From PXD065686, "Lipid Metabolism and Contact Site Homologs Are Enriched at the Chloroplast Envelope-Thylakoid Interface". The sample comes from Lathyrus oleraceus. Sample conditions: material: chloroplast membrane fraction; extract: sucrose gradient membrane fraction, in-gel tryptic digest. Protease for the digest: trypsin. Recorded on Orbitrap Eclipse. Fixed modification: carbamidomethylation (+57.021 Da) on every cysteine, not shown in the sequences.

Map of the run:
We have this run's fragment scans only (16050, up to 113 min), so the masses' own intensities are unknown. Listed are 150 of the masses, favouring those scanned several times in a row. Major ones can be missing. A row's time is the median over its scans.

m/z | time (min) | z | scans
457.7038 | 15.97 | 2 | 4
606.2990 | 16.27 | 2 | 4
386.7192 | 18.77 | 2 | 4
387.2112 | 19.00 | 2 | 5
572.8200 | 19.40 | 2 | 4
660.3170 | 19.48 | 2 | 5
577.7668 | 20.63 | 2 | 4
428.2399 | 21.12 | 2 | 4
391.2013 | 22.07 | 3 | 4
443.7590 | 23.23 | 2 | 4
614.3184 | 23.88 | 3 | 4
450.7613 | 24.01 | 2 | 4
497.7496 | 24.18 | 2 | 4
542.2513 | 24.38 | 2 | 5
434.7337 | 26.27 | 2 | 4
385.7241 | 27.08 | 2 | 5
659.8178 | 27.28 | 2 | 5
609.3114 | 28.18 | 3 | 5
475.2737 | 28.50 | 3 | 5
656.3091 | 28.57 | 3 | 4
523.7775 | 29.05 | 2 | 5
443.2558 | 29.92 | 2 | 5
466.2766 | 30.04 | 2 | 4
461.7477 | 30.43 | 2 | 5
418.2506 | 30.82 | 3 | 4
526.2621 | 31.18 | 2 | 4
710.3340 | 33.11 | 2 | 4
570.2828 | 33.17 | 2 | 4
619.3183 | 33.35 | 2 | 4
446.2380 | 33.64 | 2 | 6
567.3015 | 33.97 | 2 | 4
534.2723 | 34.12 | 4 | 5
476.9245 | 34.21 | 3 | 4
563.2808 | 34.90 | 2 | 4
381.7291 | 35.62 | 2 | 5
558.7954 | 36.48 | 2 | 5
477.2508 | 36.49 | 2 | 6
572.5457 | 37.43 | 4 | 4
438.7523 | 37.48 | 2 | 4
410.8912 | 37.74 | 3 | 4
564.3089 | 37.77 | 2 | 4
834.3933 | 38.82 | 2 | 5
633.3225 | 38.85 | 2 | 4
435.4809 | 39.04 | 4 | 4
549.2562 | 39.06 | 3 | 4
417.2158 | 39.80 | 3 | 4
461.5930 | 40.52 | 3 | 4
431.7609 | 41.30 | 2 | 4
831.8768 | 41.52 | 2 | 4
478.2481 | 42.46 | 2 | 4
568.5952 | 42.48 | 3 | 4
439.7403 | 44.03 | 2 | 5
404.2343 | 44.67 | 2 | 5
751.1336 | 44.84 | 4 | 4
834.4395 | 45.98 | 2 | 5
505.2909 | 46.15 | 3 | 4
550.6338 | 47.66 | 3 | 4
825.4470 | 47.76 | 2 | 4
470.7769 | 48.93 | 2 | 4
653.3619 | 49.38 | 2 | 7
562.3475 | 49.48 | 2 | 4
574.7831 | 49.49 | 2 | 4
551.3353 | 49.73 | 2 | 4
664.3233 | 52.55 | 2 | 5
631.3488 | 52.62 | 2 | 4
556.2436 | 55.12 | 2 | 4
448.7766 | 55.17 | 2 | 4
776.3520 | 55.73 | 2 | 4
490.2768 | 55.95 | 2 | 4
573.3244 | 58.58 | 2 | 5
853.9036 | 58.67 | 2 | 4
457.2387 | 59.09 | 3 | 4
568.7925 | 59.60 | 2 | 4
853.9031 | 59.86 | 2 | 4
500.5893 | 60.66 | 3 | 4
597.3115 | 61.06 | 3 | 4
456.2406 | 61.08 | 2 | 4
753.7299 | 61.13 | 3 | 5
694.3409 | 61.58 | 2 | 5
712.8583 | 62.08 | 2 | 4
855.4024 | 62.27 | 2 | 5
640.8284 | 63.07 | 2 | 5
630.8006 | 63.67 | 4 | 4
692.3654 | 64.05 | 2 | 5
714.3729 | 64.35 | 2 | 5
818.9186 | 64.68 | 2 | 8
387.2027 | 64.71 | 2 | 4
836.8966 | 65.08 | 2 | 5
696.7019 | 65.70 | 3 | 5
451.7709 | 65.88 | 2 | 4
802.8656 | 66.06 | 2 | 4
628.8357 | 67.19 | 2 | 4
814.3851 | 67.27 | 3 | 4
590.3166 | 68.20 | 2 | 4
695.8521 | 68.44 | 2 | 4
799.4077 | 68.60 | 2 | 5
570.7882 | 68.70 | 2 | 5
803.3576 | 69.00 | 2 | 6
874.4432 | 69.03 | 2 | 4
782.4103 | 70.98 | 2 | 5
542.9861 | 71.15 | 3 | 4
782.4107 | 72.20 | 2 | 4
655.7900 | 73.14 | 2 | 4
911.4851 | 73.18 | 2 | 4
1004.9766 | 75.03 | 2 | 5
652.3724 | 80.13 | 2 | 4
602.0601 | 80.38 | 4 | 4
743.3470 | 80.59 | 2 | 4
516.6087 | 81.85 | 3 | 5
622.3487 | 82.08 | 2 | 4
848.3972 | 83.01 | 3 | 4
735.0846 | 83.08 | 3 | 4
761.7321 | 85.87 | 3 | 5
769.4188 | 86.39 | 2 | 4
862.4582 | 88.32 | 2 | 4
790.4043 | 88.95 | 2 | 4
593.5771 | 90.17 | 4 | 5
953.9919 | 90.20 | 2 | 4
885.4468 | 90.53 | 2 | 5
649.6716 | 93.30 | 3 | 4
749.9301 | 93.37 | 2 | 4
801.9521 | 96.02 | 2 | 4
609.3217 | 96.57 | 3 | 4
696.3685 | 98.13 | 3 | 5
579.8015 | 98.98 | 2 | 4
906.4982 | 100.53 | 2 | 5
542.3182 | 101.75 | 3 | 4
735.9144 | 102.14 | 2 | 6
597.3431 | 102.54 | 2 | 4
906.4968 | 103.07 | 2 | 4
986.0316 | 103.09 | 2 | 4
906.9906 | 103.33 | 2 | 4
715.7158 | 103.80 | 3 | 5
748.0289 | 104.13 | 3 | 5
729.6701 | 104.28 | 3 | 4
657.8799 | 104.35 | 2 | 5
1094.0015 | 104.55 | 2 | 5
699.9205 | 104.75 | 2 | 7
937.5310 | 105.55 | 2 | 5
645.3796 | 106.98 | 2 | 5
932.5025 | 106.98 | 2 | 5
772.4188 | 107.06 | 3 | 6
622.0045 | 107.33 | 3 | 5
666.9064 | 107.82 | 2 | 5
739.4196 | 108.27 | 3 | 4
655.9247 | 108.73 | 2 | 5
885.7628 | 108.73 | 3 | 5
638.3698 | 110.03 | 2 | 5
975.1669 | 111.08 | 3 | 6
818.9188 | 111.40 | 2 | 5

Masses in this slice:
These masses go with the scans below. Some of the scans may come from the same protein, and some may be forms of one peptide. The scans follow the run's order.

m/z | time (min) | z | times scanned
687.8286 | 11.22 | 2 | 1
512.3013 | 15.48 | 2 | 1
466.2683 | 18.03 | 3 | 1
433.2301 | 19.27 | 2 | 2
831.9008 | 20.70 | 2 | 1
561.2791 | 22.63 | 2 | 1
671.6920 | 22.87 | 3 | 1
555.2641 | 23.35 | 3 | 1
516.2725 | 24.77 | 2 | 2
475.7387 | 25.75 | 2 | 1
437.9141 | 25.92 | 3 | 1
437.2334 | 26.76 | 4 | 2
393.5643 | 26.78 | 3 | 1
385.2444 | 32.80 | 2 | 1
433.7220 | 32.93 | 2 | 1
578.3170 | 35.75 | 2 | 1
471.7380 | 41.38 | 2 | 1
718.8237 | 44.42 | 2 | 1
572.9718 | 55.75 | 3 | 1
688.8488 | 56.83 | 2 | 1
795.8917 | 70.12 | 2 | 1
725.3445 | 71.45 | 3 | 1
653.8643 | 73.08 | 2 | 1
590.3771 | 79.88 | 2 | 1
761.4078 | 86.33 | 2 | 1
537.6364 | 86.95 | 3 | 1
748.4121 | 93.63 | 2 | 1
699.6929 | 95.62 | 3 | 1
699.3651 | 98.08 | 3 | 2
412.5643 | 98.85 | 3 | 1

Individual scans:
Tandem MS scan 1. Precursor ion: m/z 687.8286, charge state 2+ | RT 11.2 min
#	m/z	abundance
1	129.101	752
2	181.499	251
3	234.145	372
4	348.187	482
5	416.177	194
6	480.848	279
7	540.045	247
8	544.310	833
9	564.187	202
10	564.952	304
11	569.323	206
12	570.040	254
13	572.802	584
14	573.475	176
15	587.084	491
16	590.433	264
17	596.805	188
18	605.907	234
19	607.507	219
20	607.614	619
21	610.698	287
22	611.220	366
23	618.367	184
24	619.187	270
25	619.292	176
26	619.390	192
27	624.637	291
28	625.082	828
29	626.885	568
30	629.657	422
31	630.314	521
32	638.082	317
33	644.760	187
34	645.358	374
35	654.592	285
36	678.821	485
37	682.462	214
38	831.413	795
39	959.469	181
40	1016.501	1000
Top hit: DDKGQGETPVNSK (high)
From: Translation initiation factor IF-2, chloroplastic (KIW84_010146, A0A9D4YJ53)
Peak identities: 129.101 (y1-H2O); 234.145 (y2); 348.187 (y3); 416.177 (b4); 544.310 (y5); 572.802 (y11++); 630.314 (y12++); 645.358 (y6); 678.821 (precursor-H2O++); 831.413 (y8); 959.469 (y9); 1016.501 (y10)

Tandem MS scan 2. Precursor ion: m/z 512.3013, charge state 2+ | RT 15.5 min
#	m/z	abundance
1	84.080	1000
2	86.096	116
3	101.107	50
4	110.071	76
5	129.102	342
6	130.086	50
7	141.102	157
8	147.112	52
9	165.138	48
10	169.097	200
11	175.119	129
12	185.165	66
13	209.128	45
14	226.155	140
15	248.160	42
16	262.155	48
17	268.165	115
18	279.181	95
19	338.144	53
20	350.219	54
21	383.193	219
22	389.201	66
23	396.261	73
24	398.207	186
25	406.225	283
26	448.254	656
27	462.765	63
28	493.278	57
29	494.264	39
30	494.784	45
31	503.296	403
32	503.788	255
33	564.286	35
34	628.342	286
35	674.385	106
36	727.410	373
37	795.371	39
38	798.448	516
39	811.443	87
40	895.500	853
Top hit: KPAVDPAVAR (high)
From: Translation initiation factor IF-2, chloroplastic (KIW84_010146, A0A9D4YJ53)
Peak identities: 84.080 (immonium K-NH3); 101.107 (a1); 141.102 (int. PA-CO); 169.097 (int. PA); 175.119 (y1); 209.128 (b2-NH3); 226.155 (b2); 268.165 (int. PAV); 279.181 (b3-H2O); 383.193 (int. PAVD); 396.261 (b4); 448.254 (y9++); 493.278 (b5-H2O); 494.264 (b5-NH3); 503.296 (precursor-H2O++); 503.788 (precursor-NH3++); 628.342 (y6); 727.410 (y7); 798.448 (y8); 895.500 (y9)

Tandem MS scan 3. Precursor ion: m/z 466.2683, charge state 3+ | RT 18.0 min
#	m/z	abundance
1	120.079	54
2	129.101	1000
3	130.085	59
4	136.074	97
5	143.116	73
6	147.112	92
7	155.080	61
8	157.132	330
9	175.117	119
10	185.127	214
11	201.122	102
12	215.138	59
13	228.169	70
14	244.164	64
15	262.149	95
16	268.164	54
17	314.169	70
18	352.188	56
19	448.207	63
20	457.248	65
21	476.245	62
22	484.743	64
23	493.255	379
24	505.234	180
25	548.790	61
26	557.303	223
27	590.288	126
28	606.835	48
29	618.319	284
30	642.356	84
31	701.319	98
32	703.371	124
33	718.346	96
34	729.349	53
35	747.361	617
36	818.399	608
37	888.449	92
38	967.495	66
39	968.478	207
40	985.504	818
Top hit: IAVKPGIQNTNNK (high)
From: CRM domain-containing protein (KIW84_010981, A0A9D4YLA9)
Peak identities: 129.101 (y1-H2O); 130.085 (y1-NH3); 147.112 (y1); 155.080 (int. PG); 157.132 (a2); 185.127 (b2); 228.169 (int. VK); 268.164 (int. PGI); 476.245 (y4); 484.743 (y9-NH3++); 493.255 (y9++); 548.790 (y10-NH3++); 557.303 (y10++); 590.288 (y5); 606.835 (y11++); 642.356 (y12++); 701.319 (y6-NH3); 718.346 (y6); 888.449 (y8); 967.495 (y9-H2O); 968.478 (y9-NH3); 985.504 (y9)
Further peaks fit a co-eluting peptide: IAELNESR/2 at m/z 466.25, with 175.117 (y1); 262.149 (y2); 314.169 (b3); 505.234 (y4); 618.319 (y5); 747.361 (y6); 818.399 (y7)

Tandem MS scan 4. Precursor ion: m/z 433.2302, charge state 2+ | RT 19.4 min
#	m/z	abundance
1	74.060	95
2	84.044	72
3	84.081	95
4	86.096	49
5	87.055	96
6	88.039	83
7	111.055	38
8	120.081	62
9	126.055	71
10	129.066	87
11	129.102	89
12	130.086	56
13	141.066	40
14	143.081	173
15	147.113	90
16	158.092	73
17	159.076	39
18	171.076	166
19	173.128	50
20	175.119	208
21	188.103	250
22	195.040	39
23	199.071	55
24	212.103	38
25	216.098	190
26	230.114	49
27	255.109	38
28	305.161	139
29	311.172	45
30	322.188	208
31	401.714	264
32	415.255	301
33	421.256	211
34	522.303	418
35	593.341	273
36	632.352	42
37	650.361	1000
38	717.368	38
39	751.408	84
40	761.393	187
Top hit: NTGATVFR (high)
From: Beta-glucosidase-like sfr2 (KIW84_040807, A0A9D4X830)
Peak identities: 74.060 (immonium T); 87.055 (a1); 120.081 (immonium F); 129.066 (int. GA); 141.066 (int. TG-H2O); 158.092 (y1-NH3); 159.076 (int. TG); 175.119 (y1); 188.103 (a2); 199.071 (b2-NH3); 212.103 (int. TGA-H2O); 216.098 (b2); 230.114 (int. TGA); 255.109 (b3-H2O); 305.161 (y2-NH3); 322.188 (y2); 421.256 (y3); 522.303 (y4); 593.341 (y5); 632.352 (y6-H2O); 650.361 (y6); 751.408 (y7)

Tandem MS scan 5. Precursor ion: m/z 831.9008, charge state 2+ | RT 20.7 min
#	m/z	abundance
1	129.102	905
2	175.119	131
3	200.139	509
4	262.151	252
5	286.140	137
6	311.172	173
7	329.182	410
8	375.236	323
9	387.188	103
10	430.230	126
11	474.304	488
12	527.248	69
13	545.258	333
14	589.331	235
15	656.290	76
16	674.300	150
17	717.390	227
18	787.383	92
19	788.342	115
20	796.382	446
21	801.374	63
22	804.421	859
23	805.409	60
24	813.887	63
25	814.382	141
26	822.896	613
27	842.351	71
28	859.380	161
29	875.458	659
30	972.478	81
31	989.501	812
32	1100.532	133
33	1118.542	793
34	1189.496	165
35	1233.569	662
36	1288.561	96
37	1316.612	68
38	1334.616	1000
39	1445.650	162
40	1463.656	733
Top hit: AKETDENASQDVLSR (high)
From: Ubiquitin-like protease family profile domain-containing protein (KIW84_061068, A0A9D4W1D4)
Peak identities: 175.119 (y1); 200.139 (b2); 262.151 (y2); 311.172 (b3-H2O); 329.182 (b3); 375.236 (y3); 430.230 (b4); 474.304 (y4); 527.248 (b5-H2O); 545.258 (b5); 589.331 (y5); 656.290 (b6-H2O); 674.300 (b6); 717.390 (y6); 788.342 (b7); 796.382 (y14++); 804.421 (y7); 822.896 (precursor-H2O++); 842.351 (b8-NH3); 859.380 (b8); 875.458 (y8); 972.478 (y9-NH3); 989.501 (y9); 1100.532 (y10-H2O); 1118.542 (y10); 1189.496 (b11); 1233.569 (y11); 1288.561 (b12); 1316.612 (y12-H2O); 1334.616 (y12); 1445.650 (y13-H2O); 1463.656 (y13)

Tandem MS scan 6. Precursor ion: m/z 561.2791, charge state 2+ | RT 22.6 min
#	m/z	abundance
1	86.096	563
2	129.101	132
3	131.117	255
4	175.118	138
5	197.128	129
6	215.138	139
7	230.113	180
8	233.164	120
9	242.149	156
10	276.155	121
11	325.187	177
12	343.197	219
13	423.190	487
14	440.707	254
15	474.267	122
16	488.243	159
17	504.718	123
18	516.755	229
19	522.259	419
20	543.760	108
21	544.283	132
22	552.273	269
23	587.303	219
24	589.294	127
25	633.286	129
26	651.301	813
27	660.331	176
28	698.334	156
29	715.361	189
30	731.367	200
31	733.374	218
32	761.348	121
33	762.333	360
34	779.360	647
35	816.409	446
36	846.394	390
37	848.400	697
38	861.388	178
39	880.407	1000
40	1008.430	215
Top hit: AGLTQEVM(ox)EK (high)
From: CRM domain-containing protein (KIW84_010981, A0A9D4YLA9)
Peak identities: 86.096 (immonium L/I); 129.101 (y1-H2O); 197.128 (int. LT-H2O); 215.138 (int. LT); 230.113 (int. TQ); 242.149 (b3); 276.155 (y2); 325.187 (b4-H2O); 343.197 (b4); 423.190 (y3); 440.707 (y7++); 488.243 (y8-H2O++); 516.755 (y9-H2O++); 522.259 (y4); 552.273 (precursor-H2O++); 587.303 (y5-CH4SO); 633.286 (y5-H2O); 651.301 (y5); 715.361 (y6-CH4SO); 761.348 (y6-H2O); 762.333 (y6-NH3); 779.360 (y6); 816.409 (y7-CH4SO); 846.394 (b8); 880.407 (y7)
Further peaks fit a co-eluting peptide: LCDAADEAVR/2 at m/z 560.26, with 175.118 (y1); 474.267 (y4); 589.294 (y5); 660.331 (y6); 731.367 (y7)

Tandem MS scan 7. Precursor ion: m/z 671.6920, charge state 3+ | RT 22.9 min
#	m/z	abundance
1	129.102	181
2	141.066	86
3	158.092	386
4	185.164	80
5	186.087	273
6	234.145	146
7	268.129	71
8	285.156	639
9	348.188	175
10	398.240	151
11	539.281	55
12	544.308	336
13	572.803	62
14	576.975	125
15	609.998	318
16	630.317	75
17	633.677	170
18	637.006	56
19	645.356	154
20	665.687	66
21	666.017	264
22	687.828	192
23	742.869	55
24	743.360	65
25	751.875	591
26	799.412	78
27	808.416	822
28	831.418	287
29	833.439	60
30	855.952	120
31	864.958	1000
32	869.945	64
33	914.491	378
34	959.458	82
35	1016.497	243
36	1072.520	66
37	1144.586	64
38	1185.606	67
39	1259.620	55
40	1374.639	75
Compared with scan 1, this peptide measures about 638.41 Da heavier. The peaks in common include scan 1's y2, y3, y5, y6, y8, y10, y11++ and y12++.
Top hit: NAVILKDDKGQGETPVNSK (high)
From: Translation initiation factor IF-2, chloroplastic (KIW84_010146, A0A9D4YJ53)
Peak identities: 129.102 (y1-H2O); 158.092 (a2); 186.087 (b2); 234.145 (y2); 268.129 (b3-NH3); 285.156 (b3); 348.188 (y3); 398.240 (b4); 544.308 (y5); 572.803 (y11++); 576.975 (y16+++); 609.998 (y17+++); 630.317 (y12++); 633.677 (y18+++); 645.356 (y6); 665.687 (precursor-H2O+++); 666.017 (precursor-NH3+++); 687.828 (y13++); 742.869 (y14-H2O++); 743.360 (y14-NH3++); 751.875 (y14++); 799.412 (y15-H2O++); 808.416 (y15++); 831.418 (y8); 833.439 (b16++); 855.952 (y16-H2O++); 864.958 (y16++); 914.491 (y17++); 1016.497 (y10); 1144.586 (y11); 1259.620 (y12); 1374.639 (y13)

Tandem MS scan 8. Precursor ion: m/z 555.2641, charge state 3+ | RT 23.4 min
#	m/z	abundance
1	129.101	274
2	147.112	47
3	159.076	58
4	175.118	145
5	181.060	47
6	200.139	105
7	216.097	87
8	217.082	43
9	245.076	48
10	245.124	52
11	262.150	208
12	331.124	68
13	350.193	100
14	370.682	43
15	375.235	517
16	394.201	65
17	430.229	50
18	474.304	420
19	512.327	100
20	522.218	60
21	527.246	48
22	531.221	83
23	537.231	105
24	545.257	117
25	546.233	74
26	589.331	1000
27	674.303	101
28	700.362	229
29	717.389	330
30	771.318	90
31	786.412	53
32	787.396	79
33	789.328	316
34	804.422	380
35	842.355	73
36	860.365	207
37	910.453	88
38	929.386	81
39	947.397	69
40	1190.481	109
Against scan 5, the neutral mass is about 0.98 Da heavier. The peaks in common include that scan's b6, y1, y2, y3, y4, y5, y6 and y7. Moved by the same mass: scan 5's b7 to 789.328, b8 to 860.365, b11 to 1190.481.
Top hit: AKETDEN(deam)ASQDVLSR (fairly high)
From: Ubiquitin-like protease family profile domain-containing protein (KIW84_061068, A0A9D4W1D4)
Peak identities: 159.076 (int. AS); 175.118 (y1); 200.139 (b2); 216.097 (int. SQ); 217.082 (int. TD); 245.076 (int. DE); 245.124 (y2-NH3); 262.150 (y2); 331.124 (int. SQD); 350.193 (y6-H2O++); 375.235 (y3); 394.201 (y7-NH3++); 430.229 (b4); 474.304 (y4); 527.246 (b5-H2O); 545.257 (b5); 589.331 (y5); 674.303 (b6); 700.362 (y6-NH3); 717.389 (y6); 771.318 (b7-H2O); 786.412 (y7-H2O); 787.396 (y7-NH3); 789.328 (b7); 804.422 (y7); 842.355 (b8-H2O); 860.365 (b8); 929.386 (b9-H2O); 947.397 (b9); 1190.481 (b11)

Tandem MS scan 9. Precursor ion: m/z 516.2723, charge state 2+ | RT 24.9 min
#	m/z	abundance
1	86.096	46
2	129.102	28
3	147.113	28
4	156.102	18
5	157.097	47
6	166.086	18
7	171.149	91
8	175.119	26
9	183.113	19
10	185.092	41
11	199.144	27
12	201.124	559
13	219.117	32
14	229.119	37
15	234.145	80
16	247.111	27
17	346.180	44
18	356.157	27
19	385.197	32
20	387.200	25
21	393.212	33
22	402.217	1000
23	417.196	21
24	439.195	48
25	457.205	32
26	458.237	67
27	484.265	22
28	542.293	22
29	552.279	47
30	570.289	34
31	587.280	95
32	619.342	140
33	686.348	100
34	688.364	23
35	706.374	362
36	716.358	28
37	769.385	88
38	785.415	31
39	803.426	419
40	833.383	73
Top hit: DIPSGNTISK (high)
From: RNA helicase (KIW84_030752, A0A9D4XTH6)
Peak identities: 86.096 (immonium L/I); 129.102 (y1-H2O); 147.113 (y1); 157.097 (int. PS-CO); 185.092 (int. PS); 201.124 (a2); 229.119 (b2); 234.145 (y2); 356.157 (int. PSGN); 393.212 (y8-H2O++); 402.217 (y8++); 457.205 (int. PSGNT); 570.289 (int. PSGNTI); 619.342 (y6); 688.364 (y7-H2O); 706.374 (y7); 785.415 (y8-H2O); 803.426 (y8)
Further peaks fit a co-eluting peptide: VVM(ox)VEAPDR/2 at m/z 516.26, with 175.119 (y1); 199.144 (b2); 346.180 (b3); 387.200 (y3); 458.237 (y4); 587.280 (y5); 686.348 (y6); 833.383 (y7)

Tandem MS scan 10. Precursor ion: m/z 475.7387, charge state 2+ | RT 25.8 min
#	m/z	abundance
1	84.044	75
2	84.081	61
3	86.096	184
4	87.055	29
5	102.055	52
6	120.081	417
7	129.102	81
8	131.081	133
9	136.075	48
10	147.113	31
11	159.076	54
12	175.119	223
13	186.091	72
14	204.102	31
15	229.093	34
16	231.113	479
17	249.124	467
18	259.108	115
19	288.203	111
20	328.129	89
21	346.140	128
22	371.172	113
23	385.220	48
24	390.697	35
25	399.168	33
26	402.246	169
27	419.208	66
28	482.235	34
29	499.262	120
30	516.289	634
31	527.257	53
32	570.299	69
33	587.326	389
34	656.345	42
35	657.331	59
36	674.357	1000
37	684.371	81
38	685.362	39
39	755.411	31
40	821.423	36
Top hit: EFSANNIR (high)
From: Phospho-2-dehydro-3-deoxyheptonate aldolase (KIW84_015708, A0A9D5BRX0)
Peak identities: 84.044 (immonium E-H2O); 86.096 (immonium L/I); 87.055 (immonium N); 102.055 (a1); 120.081 (immonium F); 131.081 (int. SA-CO); 159.076 (int. SA); 175.119 (y1); 229.093 (int. NN); 249.124 (a2); 259.108 (b2-H2O); 288.203 (y2); 346.140 (b3-H2O); 385.220 (y3-NH3); 402.246 (y3); 499.262 (y4-NH3); 516.289 (y4); 570.299 (y5-NH3); 587.326 (y5); 656.345 (y6-H2O); 657.331 (y6-NH3); 674.357 (y6); 821.423 (y7)

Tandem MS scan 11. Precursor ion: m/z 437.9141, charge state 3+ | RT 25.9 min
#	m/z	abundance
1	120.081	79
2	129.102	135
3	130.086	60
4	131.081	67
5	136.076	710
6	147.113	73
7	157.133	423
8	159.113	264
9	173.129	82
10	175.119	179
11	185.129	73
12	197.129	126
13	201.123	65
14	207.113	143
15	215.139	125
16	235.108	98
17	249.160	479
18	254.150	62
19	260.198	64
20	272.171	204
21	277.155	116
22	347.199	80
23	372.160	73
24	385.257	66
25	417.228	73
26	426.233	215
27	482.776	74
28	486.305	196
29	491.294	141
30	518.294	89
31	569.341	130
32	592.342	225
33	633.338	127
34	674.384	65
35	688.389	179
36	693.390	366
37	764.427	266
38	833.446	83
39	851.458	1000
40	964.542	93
Top hit: LYAISATTTSKR (high)
From: RNA helicase (KIW84_030752, A0A9D4XTH6)
Peak identities: 136.076 (immonium Y); 157.133 (int. AI-CO); 173.129 (int. IS-CO); 175.119 (y1); 185.129 (int. AI); 201.123 (int. IS); 207.113 (int. YA-CO); 235.108 (int. YA); 249.160 (a2); 277.155 (b2); 347.199 (y6++); 417.228 (y8-H2O++); 426.233 (y8++); 482.776 (y9++); 491.294 (y4); 518.294 (y10++); 592.342 (y5); 693.390 (y6); 764.427 (y7); 833.446 (y8-H2O); 851.458 (y8); 964.542 (y9)

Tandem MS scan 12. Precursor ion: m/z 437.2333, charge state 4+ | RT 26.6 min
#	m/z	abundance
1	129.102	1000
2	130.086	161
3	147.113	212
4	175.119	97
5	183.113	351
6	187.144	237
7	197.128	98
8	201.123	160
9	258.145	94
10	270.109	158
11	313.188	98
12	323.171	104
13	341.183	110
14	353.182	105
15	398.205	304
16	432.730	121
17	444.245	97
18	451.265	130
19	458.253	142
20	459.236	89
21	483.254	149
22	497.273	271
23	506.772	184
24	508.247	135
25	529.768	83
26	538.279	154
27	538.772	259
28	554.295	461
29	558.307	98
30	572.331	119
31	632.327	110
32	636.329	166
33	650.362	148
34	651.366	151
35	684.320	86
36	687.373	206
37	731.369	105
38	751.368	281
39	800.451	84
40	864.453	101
Top hit: GVKPDGVQTLDKDM(ox)VK (high)
From: Translation initiation factor IF-2, chloroplastic (KIW84_010146, A0A9D4YJ53)
Peak identities: 129.102 (a2); 130.086 (y1-NH3); 147.113 (y1); 183.113 (b4-NH3++); 270.109 (int. PDG); 341.183 (int. KPD); 398.205 (int. KPDG); 432.730 (y7++); 444.245 (y4-CH4SO); 483.254 (y8++); 497.273 (b5); 508.247 (y4); 538.279 (y9-H2O++); 538.772 (y9-NH3++); 554.295 (b6); 687.373 (y6-CH4SO); 731.369 (y13++); 751.368 (y6); 800.451 (y7-CH4SO); 864.453 (y7)

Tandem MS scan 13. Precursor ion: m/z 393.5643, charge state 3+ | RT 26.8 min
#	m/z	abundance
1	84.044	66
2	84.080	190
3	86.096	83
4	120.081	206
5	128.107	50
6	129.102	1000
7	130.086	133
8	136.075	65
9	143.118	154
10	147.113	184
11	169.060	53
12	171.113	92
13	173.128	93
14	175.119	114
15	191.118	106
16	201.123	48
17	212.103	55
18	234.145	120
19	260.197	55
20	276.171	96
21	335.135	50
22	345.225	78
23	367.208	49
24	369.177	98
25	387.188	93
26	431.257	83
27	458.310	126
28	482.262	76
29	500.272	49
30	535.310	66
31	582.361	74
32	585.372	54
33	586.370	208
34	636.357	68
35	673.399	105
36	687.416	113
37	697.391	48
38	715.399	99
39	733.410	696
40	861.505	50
Top hit: VAFKPTSTISK (high)
From: Chorismate synthase (KIW84_064972, A0A9D5A8Z2)
Peak identities: 84.080 (immonium K-NH3); 86.096 (immonium L/I); 120.081 (immonium F); 129.102 (y1-H2O); 130.086 (y1-NH3); 143.118 (a2); 147.113 (y1); 171.113 (b2); 234.145 (y2); 367.208 (y7++); 387.188 (int. PTST); 431.257 (y8++); 500.272 (int. PTSTI); 535.310 (y5); 636.357 (y6); 715.399 (y7-H2O); 733.410 (y7); 861.505 (y8)

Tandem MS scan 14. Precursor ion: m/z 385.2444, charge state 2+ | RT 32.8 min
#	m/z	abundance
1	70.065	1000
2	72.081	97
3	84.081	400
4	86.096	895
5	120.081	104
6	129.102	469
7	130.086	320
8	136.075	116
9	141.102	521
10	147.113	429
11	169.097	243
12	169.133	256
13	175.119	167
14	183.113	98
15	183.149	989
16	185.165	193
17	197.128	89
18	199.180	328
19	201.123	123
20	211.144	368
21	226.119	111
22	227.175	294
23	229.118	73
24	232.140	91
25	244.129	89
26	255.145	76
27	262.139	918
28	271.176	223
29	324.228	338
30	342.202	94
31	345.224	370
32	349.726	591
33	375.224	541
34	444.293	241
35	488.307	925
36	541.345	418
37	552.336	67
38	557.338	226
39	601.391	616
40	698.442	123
Top hit: APILIDK (high)
From: Translation initiation factor IF-2, chloroplastic (KIW84_010146, A0A9D4YJ53)
Peak identities: 70.065 (immonium P); 84.081 (immonium K-NH3); 86.096 (immonium L/I); 129.102 (y1-H2O); 130.086 (y1-NH3); 141.102 (a2); 147.113 (y1); 169.097 (b2); 183.149 (int. PI-CO); 199.180 (int. IL-CO); 201.123 (int. ID-CO); 211.144 (int. PI); 227.175 (int. IL); 229.118 (int. ID); 244.129 (y2-H2O); 262.139 (y2); 324.228 (int. PIL); 342.202 (int. LID); 349.726 (y6++); 375.224 (y3); 488.307 (y4); 552.336 (int. PILID); 601.391 (y5); 698.442 (y6)

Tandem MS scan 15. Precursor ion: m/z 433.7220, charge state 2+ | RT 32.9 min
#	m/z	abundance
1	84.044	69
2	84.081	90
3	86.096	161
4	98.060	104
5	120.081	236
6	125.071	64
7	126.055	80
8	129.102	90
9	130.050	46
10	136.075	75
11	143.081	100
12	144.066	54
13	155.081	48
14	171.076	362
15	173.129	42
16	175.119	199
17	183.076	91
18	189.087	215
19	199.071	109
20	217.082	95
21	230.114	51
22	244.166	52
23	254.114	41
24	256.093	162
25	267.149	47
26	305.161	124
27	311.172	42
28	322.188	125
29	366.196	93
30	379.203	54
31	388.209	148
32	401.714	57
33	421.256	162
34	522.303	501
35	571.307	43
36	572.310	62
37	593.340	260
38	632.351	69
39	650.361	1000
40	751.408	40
Compared with scan 4, this peptide measures about 0.98 Da heavier. Recurring here: that scan's y1, y2, y3, y4, y5, y6 and y7. Shifted by that mass: scan 4's b2 to 217.082.
Top hit: N(deam)TGATVFR (high)
From: Beta-glucosidase-like sfr2 (KIW84_040807, A0A9D4X830)
Peak identities: 120.081 (immonium F); 175.119 (y1); 189.087 (a2); 199.071 (b2-H2O); 217.082 (b2); 230.114 (int. TGA); 256.093 (b3-H2O); 305.161 (y2-NH3); 322.188 (y2); 421.256 (y3); 522.303 (y4); 593.340 (y5); 632.351 (y6-H2O); 650.361 (y6); 751.408 (y7)

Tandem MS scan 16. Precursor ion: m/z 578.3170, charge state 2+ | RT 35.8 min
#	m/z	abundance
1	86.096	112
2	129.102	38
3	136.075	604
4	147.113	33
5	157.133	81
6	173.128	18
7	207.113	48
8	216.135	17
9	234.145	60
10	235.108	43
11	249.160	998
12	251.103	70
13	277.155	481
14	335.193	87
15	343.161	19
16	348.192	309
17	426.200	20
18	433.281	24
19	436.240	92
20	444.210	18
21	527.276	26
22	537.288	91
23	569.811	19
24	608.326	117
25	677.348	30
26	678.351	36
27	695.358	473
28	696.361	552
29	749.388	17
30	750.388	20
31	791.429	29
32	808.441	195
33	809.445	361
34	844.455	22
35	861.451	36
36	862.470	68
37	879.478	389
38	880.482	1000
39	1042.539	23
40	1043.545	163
Compared with scan 11, this peptide measures about 156.10 Da lighter. Recurring here: that scan's b2. Moved by the same mass: that scan's y4 to 335.193 (y3 here), y5 to 436.240 (y4 here), y6 to 537.288 (y5 here), y7 to 608.326 (y6 here), y8 to 695.358 (y7 here).
Top hit: LYAISATTTSK (high)
From: RNA helicase (KIW84_030752, A0A9D4XTH6)
Peak identities: 86.096 (immonium L/I); 129.102 (y1-H2O); 136.075 (immonium Y); 147.113 (y1); 207.113 (int. YA-CO); 216.135 (y2-H2O); 234.145 (y2); 235.108 (int. YA); 249.160 (a2); 277.155 (b2); 335.193 (y3); 348.192 (b3); 436.240 (y4); 537.288 (y5); 608.326 (y6); 677.348 (y7-H2O); 695.358 (y7); 808.441 (y8); 879.478 (y9); 1042.539 (y10)

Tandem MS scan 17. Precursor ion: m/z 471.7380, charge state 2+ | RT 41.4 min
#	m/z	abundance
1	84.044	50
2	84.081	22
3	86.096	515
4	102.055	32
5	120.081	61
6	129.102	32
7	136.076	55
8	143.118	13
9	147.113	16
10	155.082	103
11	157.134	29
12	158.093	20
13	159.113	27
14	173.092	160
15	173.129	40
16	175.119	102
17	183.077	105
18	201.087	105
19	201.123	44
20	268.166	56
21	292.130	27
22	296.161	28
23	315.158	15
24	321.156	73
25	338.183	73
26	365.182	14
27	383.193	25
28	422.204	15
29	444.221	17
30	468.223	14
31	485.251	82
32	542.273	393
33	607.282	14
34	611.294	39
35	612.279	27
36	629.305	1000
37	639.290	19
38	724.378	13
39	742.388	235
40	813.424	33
Top hit: EAISGFYR (high)
From: Homogentisate phytyltransferase 2 (KIW84_062457, A0A9D4W552)
Peak identities: 84.044 (immonium E-H2O); 86.096 (immonium L/I); 102.055 (a1); 120.081 (immonium F); 136.076 (immonium Y); 158.093 (y1-NH3); 173.092 (a2); 173.129 (int. IS-CO); 175.119 (y1); 183.077 (b2-H2O); 201.087 (b2); 201.123 (int. IS); 292.130 (int. SGF); 296.161 (b3-H2O); 315.158 (y5++); 321.156 (y2-NH3); 338.183 (y2); 383.193 (b4-H2O); 468.223 (y3-NH3); 485.251 (y3); 542.273 (y4); 611.294 (y5-H2O); 612.279 (y5-NH3); 629.305 (y5); 724.378 (y6-H2O); 742.388 (y6); 813.424 (y7)

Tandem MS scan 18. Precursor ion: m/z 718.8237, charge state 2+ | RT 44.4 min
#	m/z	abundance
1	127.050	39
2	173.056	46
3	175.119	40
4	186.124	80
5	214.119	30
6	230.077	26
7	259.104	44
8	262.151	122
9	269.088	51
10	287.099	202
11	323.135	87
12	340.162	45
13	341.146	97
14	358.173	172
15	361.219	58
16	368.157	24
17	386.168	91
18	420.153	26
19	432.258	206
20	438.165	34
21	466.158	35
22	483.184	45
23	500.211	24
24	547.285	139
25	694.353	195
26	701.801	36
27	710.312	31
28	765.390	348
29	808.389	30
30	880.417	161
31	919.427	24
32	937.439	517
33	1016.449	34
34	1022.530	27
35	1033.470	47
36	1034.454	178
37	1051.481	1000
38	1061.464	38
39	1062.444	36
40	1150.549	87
Top hit: GDNVNGDAFDAVSR (high)
From: Phospho-2-dehydro-3-deoxyheptonate aldolase (KIW84_015708, A0A9D5BRX0)
Peak identities: 173.056 (b2); 175.119 (y1); 186.124 (int. NV-CO); 214.119 (int. NV); 230.077 (int. DN); 259.104 (a3); 262.151 (y2); 269.088 (b3-H2O); 287.099 (b3); 358.173 (a4); 361.219 (y3); 368.157 (b4-H2O); 386.168 (b4); 432.258 (y4); 483.184 (b5-NH3); 500.211 (b5); 547.285 (y5); 694.353 (y6); 710.312 (precursor-NH3++); 765.390 (y7); 880.417 (y8); 919.427 (y9-H2O); 937.439 (y9); 1033.470 (y10-H2O); 1034.454 (y10-NH3); 1051.481 (y10); 1150.549 (y11)

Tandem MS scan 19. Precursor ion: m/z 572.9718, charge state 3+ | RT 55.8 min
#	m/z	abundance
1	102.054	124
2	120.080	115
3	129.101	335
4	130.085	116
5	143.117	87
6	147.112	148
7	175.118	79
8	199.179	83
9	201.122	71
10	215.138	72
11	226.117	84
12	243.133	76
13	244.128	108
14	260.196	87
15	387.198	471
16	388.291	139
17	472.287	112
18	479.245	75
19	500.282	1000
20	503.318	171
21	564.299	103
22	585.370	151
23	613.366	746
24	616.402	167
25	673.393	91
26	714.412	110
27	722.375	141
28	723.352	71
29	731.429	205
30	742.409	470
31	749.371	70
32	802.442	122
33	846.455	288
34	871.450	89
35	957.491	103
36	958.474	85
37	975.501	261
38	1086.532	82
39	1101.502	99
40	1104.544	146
Top hit: RTEILEEDDLDKLK (high)
From: Translation initiation factor IF-2, chloroplastic (KIW84_010146, A0A9D4YJ53)
Peak identities: 102.054 (immonium E); 129.101 (y1-H2O); 130.085 (y1-NH3); 147.112 (y1); 215.138 (int. EI-CO); 243.133 (int. EI); 244.128 (int. DK); 260.196 (y2); 387.198 (b3); 388.291 (y3); 472.287 (a4); 479.245 (y8-H2O++); 500.282 (b4); 503.318 (y4); 585.370 (a5); 613.366 (b5); 616.402 (y5); 714.412 (a6); 731.429 (y6); 742.409 (b6); 846.455 (y7); 871.450 (b7); 957.491 (y8-H2O); 958.474 (y8-NH3); 975.501 (y8); 1086.532 (y9-H2O); 1101.502 (b9); 1104.544 (y9)

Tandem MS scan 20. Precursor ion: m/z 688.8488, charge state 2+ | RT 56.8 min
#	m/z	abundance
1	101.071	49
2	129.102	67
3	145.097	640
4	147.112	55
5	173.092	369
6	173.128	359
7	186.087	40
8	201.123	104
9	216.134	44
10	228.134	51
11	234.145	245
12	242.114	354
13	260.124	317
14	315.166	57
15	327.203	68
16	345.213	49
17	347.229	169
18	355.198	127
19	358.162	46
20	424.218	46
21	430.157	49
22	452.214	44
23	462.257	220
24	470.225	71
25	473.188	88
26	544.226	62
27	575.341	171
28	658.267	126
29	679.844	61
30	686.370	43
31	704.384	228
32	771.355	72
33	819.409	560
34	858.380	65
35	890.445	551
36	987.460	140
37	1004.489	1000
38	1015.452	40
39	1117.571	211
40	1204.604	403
Top hit: TASLNADELDISK (high)
From: RNA helicase (KIW84_030752, A0A9D4XTH6)
Peak identities: 129.102 (y1-H2O); 145.097 (a2); 147.112 (y1); 173.092 (b2); 173.128 (int. SL-CO); 186.087 (int. NA); 201.123 (int. SL); 216.134 (y2-H2O); 228.134 (int. LN); 234.145 (y2); 242.114 (b3-H2O); 260.124 (b3); 315.166 (int. SLN); 347.229 (y3); 355.198 (b4-H2O); 358.162 (int. DEL); 430.157 (int. NADE); 462.257 (y4); 470.225 (b5-NH3); 473.188 (int. DELD); 575.341 (y5); 679.844 (precursor-H2O++); 686.370 (y6-H2O); 704.384 (y6); 819.409 (y7); 890.445 (y8); 987.460 (y9-NH3); 1004.489 (y9); 1117.571 (y10); 1204.604 (y11)

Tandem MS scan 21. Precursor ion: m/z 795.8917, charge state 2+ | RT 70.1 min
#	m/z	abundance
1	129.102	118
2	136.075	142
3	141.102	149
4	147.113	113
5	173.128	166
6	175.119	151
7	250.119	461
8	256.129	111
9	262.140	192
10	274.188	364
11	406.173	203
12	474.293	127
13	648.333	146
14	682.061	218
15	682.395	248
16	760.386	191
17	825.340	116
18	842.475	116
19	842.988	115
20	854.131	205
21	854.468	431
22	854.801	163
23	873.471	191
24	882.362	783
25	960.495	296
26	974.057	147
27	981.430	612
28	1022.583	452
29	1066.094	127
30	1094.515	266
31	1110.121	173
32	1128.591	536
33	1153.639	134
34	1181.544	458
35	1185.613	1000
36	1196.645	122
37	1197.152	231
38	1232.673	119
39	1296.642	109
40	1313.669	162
Top hit: NYQGPASLEELDVR (high)
From: CRM domain-containing protein (KIW84_010981, A0A9D4YLA9)
Peak identities: 136.075 (immonium Y); 175.119 (y1); 250.119 (a2); 256.129 (int. PAS); 274.188 (y2); 406.173 (b3); 648.333 (y12-H2O++); 760.386 (y6); 873.471 (y7); 960.495 (y8); 1128.591 (y10); 1185.613 (y11); 1296.642 (y12-NH3); 1313.669 (y12)

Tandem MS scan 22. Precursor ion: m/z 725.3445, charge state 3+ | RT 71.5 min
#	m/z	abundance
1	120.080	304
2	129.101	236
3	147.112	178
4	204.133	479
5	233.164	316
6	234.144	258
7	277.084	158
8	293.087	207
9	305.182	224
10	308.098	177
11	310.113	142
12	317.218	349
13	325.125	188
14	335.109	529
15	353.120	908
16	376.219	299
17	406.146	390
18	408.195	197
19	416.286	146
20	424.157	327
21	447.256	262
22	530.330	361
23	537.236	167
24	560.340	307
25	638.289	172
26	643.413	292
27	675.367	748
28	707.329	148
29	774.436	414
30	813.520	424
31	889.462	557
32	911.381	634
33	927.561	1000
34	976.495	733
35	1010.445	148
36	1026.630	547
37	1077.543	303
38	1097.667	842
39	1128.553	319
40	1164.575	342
Top hit: FLM(ox)ETTGDVSTSDVDLAAASK (high)
From: Translation initiation factor IF-2, chloroplastic (KIW84_010146, A0A9D4YJ53)
Peak identities: 120.080 (immonium F); 129.101 (y1-H2O); 147.112 (y1); 233.164 (a2); 234.144 (y2); 277.084 (int. M(ox)E); 305.182 (y3); 376.219 (y4); 408.195 (b3); 447.256 (y5); 537.236 (b4); 560.340 (y6); 638.289 (b5); 675.367 (y7); 774.436 (y8); 889.462 (y9); 911.381 (b8); 976.495 (y10); 1010.445 (b9); 1077.543 (y11); 1164.575 (y12)

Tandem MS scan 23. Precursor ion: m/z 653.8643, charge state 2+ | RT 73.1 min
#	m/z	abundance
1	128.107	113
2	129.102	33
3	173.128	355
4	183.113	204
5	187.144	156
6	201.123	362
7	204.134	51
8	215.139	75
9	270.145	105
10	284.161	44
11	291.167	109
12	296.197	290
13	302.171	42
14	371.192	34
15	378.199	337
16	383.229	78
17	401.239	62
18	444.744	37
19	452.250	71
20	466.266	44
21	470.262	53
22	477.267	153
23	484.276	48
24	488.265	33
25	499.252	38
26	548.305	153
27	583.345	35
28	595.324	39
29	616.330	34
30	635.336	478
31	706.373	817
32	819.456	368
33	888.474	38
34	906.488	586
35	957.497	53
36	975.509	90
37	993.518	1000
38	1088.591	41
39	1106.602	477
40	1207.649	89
Top hit: VTLSSLASAVSSGK (high)
From: Translation initiation factor IF-2, chloroplastic (KIW84_010146, A0A9D4YJ53)
Peak identities: 129.102 (y1-H2O); 173.128 (a2); 183.113 (b2-H2O); 187.144 (int. TL-CO); 201.123 (b2); 204.134 (y2); 215.139 (int. TL); 284.161 (int. TLS-H2O); 291.167 (y3); 296.197 (b3-H2O); 302.171 (int. TLS); 378.199 (y4); 383.229 (b4-H2O); 401.239 (b4); 444.744 (y10-H2O++); 470.262 (b5-H2O); 477.267 (y5); 548.305 (y6); 583.345 (b6-H2O); 595.324 (y13-H2O++); 635.336 (y7); 706.373 (y8); 819.456 (y9); 888.474 (y10-H2O); 906.488 (y10); 975.509 (y11-H2O); 993.518 (y11); 1088.591 (y12-H2O); 1106.602 (y12); 1207.649 (y13)

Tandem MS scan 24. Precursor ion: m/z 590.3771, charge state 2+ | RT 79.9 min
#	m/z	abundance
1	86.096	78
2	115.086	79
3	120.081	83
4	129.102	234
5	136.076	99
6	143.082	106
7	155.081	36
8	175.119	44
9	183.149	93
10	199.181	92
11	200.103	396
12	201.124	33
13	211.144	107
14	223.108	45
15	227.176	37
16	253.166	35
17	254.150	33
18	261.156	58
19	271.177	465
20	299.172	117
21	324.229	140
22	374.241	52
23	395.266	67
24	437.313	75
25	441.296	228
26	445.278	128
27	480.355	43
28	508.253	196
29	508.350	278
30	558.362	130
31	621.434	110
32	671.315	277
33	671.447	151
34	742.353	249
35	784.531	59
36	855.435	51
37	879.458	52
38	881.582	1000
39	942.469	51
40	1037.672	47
Top hit: AAGVPLIIAINK (high)
From: Translation initiation factor IF-2, chloroplastic (KIW84_010146, A0A9D4YJ53)
Peak identities: 86.096 (immonium L/I); 115.086 (a2); 129.102 (y1-H2O); 143.082 (b2); 183.149 (int. PL-CO); 199.181 (int. LI-CO); 200.103 (b3); 211.144 (int. PL); 227.176 (int. LI); 254.150 (int. GVP); 261.156 (y2); 271.177 (a4); 299.172 (b4); 324.229 (int. PLI); 374.241 (y3); 437.313 (int. PLII); 441.296 (y8++); 445.278 (y4); 508.350 (int. PLIIA); 558.362 (y5); 621.434 (int. PLIIAI); 671.447 (y6); 784.531 (y7); 881.582 (y8); 1037.672 (y10)

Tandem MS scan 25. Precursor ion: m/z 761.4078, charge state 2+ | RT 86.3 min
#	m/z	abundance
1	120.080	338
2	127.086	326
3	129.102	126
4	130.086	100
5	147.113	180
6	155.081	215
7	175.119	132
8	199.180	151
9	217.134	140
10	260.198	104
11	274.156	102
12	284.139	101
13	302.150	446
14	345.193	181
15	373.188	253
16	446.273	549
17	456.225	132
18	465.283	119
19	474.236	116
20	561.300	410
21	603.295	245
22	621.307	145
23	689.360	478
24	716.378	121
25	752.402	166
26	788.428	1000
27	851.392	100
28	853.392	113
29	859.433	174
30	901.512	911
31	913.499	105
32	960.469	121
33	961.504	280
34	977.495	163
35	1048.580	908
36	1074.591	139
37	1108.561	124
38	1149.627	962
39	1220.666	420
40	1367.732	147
Top hit: GPFATFIVQN(deam)GTLR (high)
From: Translation initiation factor IF-2, chloroplastic (KIW84_010146, A0A9D4YJ53)
Peak identities: 120.080 (immonium F); 127.086 (a2); 155.081 (b2); 175.119 (y1); 274.156 (a3); 284.139 (b3-H2O); 302.150 (b3); 345.193 (a4); 373.188 (b4); 446.273 (y4); 456.225 (b5-H2O); 474.236 (b5); 561.300 (y5); 603.295 (b6-H2O); 621.307 (b6); 689.360 (y6); 716.378 (b7-H2O); 752.402 (precursor-H2O++); 788.428 (y7); 901.512 (y8); 1048.580 (y9); 1149.627 (y10); 1220.666 (y11); 1367.732 (y12)

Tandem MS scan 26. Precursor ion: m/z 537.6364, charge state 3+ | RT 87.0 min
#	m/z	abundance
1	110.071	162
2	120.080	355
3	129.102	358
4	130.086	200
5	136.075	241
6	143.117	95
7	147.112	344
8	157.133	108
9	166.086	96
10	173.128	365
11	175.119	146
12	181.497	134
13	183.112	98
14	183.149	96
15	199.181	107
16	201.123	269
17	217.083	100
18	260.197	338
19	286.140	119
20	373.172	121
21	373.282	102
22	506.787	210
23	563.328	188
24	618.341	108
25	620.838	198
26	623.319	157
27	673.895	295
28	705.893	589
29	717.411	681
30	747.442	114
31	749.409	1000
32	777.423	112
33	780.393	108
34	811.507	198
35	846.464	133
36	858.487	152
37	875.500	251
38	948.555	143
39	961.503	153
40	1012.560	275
Top hit: LSGLDLHQLNM(ox)ILK (high)
From: Translation initiation factor IF-2, chloroplastic (KIW84_010146, A0A9D4YJ53)
Peak identities: 110.071 (immonium H); 129.102 (y1-H2O); 130.086 (y1-NH3); 147.112 (y1); 173.128 (a2); 183.112 (b2-H2O); 201.123 (b2); 260.197 (y2); 286.140 (int. GLD); 373.172 (int. SGLD); 373.282 (y3); 506.787 (y8++); 563.328 (y9++); 620.838 (y10++); 673.895 (y12-CH4SO++); 705.893 (y12++); 717.411 (y13-CH4SO++); 747.442 (y6); 749.409 (y13++); 811.507 (y7-CH4SO); 875.500 (y7); 1012.560 (y8)

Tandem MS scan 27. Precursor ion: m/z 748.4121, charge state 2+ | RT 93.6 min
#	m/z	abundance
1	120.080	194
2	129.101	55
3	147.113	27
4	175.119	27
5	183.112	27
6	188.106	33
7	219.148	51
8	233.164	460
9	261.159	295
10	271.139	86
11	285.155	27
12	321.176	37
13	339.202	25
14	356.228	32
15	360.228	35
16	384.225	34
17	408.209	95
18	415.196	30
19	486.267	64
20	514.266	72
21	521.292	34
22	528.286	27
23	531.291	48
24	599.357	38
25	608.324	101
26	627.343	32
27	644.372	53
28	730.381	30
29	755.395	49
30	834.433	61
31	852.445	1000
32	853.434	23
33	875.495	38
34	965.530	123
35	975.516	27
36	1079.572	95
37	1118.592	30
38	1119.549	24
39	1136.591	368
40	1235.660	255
Top hit: LFVGNLPFSLSSSK (high)
From: RRM domain-containing protein (KIW84_062384, A0A9D4W545)
Peak identities: 120.080 (immonium F); 129.101 (y1-H2O); 147.113 (y1); 233.164 (a2); 261.159 (b2); 271.139 (int. VGN); 285.155 (int. GNL); 321.176 (y3); 360.228 (b3); 384.225 (int. VGNL); 408.209 (y4); 514.266 (b5-NH3); 521.292 (y5); 531.291 (b5); 608.324 (y6); 627.343 (b6-NH3); 644.372 (b6); 755.395 (y7); 834.433 (y8-H2O); 852.445 (y8); 965.530 (y9); 1079.572 (y10); 1118.592 (y11-H2O); 1136.591 (y11); 1235.660 (y12)

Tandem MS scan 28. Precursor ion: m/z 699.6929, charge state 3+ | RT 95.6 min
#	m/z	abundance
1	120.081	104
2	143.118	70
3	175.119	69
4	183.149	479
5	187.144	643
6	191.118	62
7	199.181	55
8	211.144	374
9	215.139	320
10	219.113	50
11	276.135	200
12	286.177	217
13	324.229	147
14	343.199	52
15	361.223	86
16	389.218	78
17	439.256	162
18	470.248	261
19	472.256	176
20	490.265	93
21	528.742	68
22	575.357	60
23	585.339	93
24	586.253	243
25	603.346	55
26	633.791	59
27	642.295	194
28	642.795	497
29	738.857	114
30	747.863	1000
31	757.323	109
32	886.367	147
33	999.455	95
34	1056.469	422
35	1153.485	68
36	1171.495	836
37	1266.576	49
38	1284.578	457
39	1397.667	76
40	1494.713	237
Top hit: TLAFGIPIIN(deam)GLEDGDHSAR (high)
From: RNA helicase (KIW84_030752, A0A9D4XTH6)
Peak identities: 120.081 (immonium F); 175.119 (y1); 183.149 (int. IP-CO); 187.144 (a2); 191.118 (int. AF-CO); 211.144 (int. IP); 215.139 (b2); 219.113 (int. AF); 276.135 (int. AFG); 286.177 (b3); 324.229 (int. IPI); 389.218 (int. LAFG); 439.256 (int. PIIN(deam)); 470.248 (y4); 472.256 (b5-H2O); 490.265 (b5); 528.742 (y10++); 575.357 (a6); 585.339 (b6-H2O); 586.253 (y11++); 603.346 (b6); 633.791 (y12-H2O++); 642.295 (y6); 642.795 (y12++); 738.857 (y14-H2O++); 747.863 (y14++); 757.323 (y7); 886.367 (y8); 999.455 (y9); 1056.469 (y10); 1153.485 (y11-H2O); 1171.495 (y11); 1266.576 (y12-H2O); 1284.578 (y12); 1397.667 (y13); 1494.713 (y14)

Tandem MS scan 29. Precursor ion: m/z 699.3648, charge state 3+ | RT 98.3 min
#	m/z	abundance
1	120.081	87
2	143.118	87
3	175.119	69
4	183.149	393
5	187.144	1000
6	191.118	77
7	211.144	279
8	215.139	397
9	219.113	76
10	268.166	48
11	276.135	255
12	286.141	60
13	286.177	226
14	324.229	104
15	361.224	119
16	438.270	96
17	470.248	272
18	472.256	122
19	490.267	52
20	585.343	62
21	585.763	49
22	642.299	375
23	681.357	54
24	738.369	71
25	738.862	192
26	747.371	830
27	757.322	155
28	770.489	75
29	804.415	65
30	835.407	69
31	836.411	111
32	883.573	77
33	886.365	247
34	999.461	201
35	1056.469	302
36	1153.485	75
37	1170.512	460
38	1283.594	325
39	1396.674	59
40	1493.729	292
Relative to scan 28, this peptide measures about 0.98 Da lighter. The peaks in common include that scan's b5, y1, y4, y6, y7, y8, y9 and y10. Shifted by that mass, divided by the ion's charge: that scan's y11 to 1170.512, y11++ to 585.763, y12 to 1283.594, y13 to 1396.674, y14 to 1493.729.
Top hit: TLAFGIPIINGLEDGDHSAR (high)
From: RNA helicase (KIW84_030752, A0A9D4XTH6)
Peak identities: 120.081 (immonium F); 175.119 (y1); 183.149 (int. IP-CO); 187.144 (a2); 191.118 (int. AF-CO); 211.144 (int. IP); 215.139 (b2); 219.113 (int. AF); 268.166 (b3-H2O); 276.135 (int. AFG); 286.177 (b3); 324.229 (int. IPI); 438.270 (int. PIIN); 470.248 (y4); 472.256 (b5-H2O); 490.267 (b5); 585.343 (b6-H2O); 585.763 (y11++); 642.299 (y6); 738.369 (y14-H2O++); 738.862 (y14-NH3++); 747.371 (y14++); 757.322 (y7); 886.365 (y8); 999.461 (y9); 1056.469 (y10); 1153.485 (y11-NH3); 1170.512 (y11); 1283.594 (y12); 1396.674 (y13); 1493.729 (y14)

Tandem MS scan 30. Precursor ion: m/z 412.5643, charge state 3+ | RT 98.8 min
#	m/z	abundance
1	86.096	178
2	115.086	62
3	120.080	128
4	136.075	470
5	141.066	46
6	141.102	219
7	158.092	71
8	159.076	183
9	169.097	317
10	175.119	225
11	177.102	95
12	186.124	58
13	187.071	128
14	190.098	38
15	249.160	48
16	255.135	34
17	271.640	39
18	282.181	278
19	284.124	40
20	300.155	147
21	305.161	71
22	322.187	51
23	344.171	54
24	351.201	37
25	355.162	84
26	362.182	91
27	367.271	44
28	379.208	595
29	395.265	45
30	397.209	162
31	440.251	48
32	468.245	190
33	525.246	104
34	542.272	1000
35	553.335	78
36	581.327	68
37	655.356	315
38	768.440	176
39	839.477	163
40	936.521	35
Top hit: DALPALLYGFR (high)
From: Ubiquitin-like protease family profile domain-containing protein (KIW84_061068, A0A9D4W1D4)
Peak identities: 86.096 (immonium L/I); 120.080 (immonium F); 136.075 (immonium Y); 141.102 (int. PA-CO); 158.092 (y1-NH3); 159.076 (a2); 169.097 (int. PA); 175.119 (y1); 187.071 (b2); 271.640 (y4++); 282.181 (int. ALP); 300.155 (b3); 305.161 (y2-NH3); 322.187 (y2); 362.182 (y3-NH3); 379.208 (y3); 395.265 (int. LPAL); 397.209 (b4); 440.251 (a5); 468.245 (b5); 525.246 (y4-NH3); 542.272 (y4); 553.335 (a6); 581.327 (b6); 655.356 (y5); 768.440 (y6); 839.477 (y7); 936.521 (y8)

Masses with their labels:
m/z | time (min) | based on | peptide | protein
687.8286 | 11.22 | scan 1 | DDKGQGETPVNSK | Translation initiation factor IF-2, chloroplastic (A0A9D4YJ53)
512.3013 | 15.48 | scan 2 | KPAVDPAVAR | Translation initiation factor IF-2, chloroplastic (A0A9D4YJ53)
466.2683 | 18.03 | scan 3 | IAVKPGIQNTNNK | CRM domain-containing protein (A0A9D4YLA9)
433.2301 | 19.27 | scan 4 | NTGATVFR | Beta-glucosidase-like sfr2 (A0A9D4X830)
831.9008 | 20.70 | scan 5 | AKETDENASQDVLSR | Ubiquitin-like protease family profile domain-containing protein (A0A9D4W1D4)
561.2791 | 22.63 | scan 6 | AGLTQEVM(ox)EK | CRM domain-containing protein (A0A9D4YLA9)
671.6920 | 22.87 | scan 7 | NAVILKDDKGQGETPVNSK | Translation initiation factor IF-2, chloroplastic (A0A9D4YJ53)
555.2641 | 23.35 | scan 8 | AKETDEN(deam)ASQDVLSR | Ubiquitin-like protease family profile domain-containing protein (A0A9D4W1D4)
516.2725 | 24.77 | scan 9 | DIPSGNTISK | RNA helicase (A0A9D4XTH6)
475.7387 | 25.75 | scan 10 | EFSANNIR | Phospho-2-dehydro-3-deoxyheptonate aldolase (A0A9D5BRX0)
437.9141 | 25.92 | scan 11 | LYAISATTTSKR | RNA helicase (A0A9D4XTH6)
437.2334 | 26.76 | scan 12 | GVKPDGVQTLDKDM(ox)VK | Translation initiation factor IF-2, chloroplastic (A0A9D4YJ53)
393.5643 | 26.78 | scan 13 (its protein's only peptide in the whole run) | VAFKPTSTISK | Chorismate synthase (A0A9D5A8Z2) (rests on one peptide)
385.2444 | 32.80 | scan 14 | APILIDK | Translation initiation factor IF-2, chloroplastic (A0A9D4YJ53)
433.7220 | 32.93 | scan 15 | N(deam)TGATVFR | Beta-glucosidase-like sfr2 (A0A9D4X830)
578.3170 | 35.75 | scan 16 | LYAISATTTSK | RNA helicase (A0A9D4XTH6)
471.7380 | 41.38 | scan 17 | EAISGFYR | Homogentisate phytyltransferase 2 (A0A9D4W552)
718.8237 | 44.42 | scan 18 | GDNVNGDAFDAVSR | Phospho-2-dehydro-3-deoxyheptonate aldolase (A0A9D5BRX0)
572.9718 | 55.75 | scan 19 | RTEILEEDDLDKLK | Translation initiation factor IF-2, chloroplastic (A0A9D4YJ53)
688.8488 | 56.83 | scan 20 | TASLNADELDISK | RNA helicase (A0A9D4XTH6)
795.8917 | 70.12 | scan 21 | NYQGPASLEELDVR | CRM domain-containing protein (A0A9D4YLA9)
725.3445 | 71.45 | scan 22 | FLM(ox)ETTGDVSTSDVDLAAASK | Translation initiation factor IF-2, chloroplastic (A0A9D4YJ53)
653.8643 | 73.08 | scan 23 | VTLSSLASAVSSGK | Translation initiation factor IF-2, chloroplastic (A0A9D4YJ53)
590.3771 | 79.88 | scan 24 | AAGVPLIIAINK | Translation initiation factor IF-2, chloroplastic (A0A9D4YJ53)
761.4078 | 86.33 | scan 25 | GPFATFIVQN(deam)GTLR | Translation initiation factor IF-2, chloroplastic (A0A9D4YJ53)
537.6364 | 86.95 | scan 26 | LSGLDLHQLNM(ox)ILK | Translation initiation factor IF-2, chloroplastic (A0A9D4YJ53)
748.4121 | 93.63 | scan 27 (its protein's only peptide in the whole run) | LFVGNLPFSLSSSK | RRM domain-containing protein (A0A9D4W545) (rests on one peptide)
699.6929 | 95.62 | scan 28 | TLAFGIPIIN(deam)GLEDGDHSAR | RNA helicase (A0A9D4XTH6)
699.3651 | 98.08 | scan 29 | TLAFGIPIINGLEDGDHSAR | RNA helicase (A0A9D4XTH6)
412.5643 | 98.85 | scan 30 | DALPALLYGFR | Ubiquitin-like protease family profile domain-containing protein (A0A9D4W1D4)

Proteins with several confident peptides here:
- Scans 1, 2, 7, 12, 14, 19, 22, 23, 24, 25 and 26: 11 peptides of Translation initiation factor IF-2, chloroplastic (KIW84_010146, A0A9D4YJ53). These scans cover residues 287-305, 309-315, 320-329, 442-457, 481-494, 598-609, 689-702, 785-812 and 838-858 of its 1022 residues.
- Scans 3, 6 and 21: 3 peptides of CRM domain-containing protein (KIW84_010981, A0A9D4YLA9). These scans cover residues 237-246, 299-312 and 457-469 of its 822 residues.
- Scans 5, 8 and 30: 2 peptides of Ubiquitin-like protease family profile domain-containing protein (KIW84_061068, A0A9D4W1D4). These scans cover residues 72-86 and 170-180 of its 413 residues.
- Scans 9, 11, 16, 20, 28 and 29: 5 peptides of RNA helicase (KIW84_030752, A0A9D4XTH6). These scans cover residues 109-121, 168-187, 340-351 and 628-637 of its 784 residues.
- Scans 10 and 18: 2 peptides of Phospho-2-dehydro-3-deoxyheptonate aldolase (KIW84_015708, A0A9D5BRX0). These scans cover residues 121-128 and 180-193 of its 507 residues.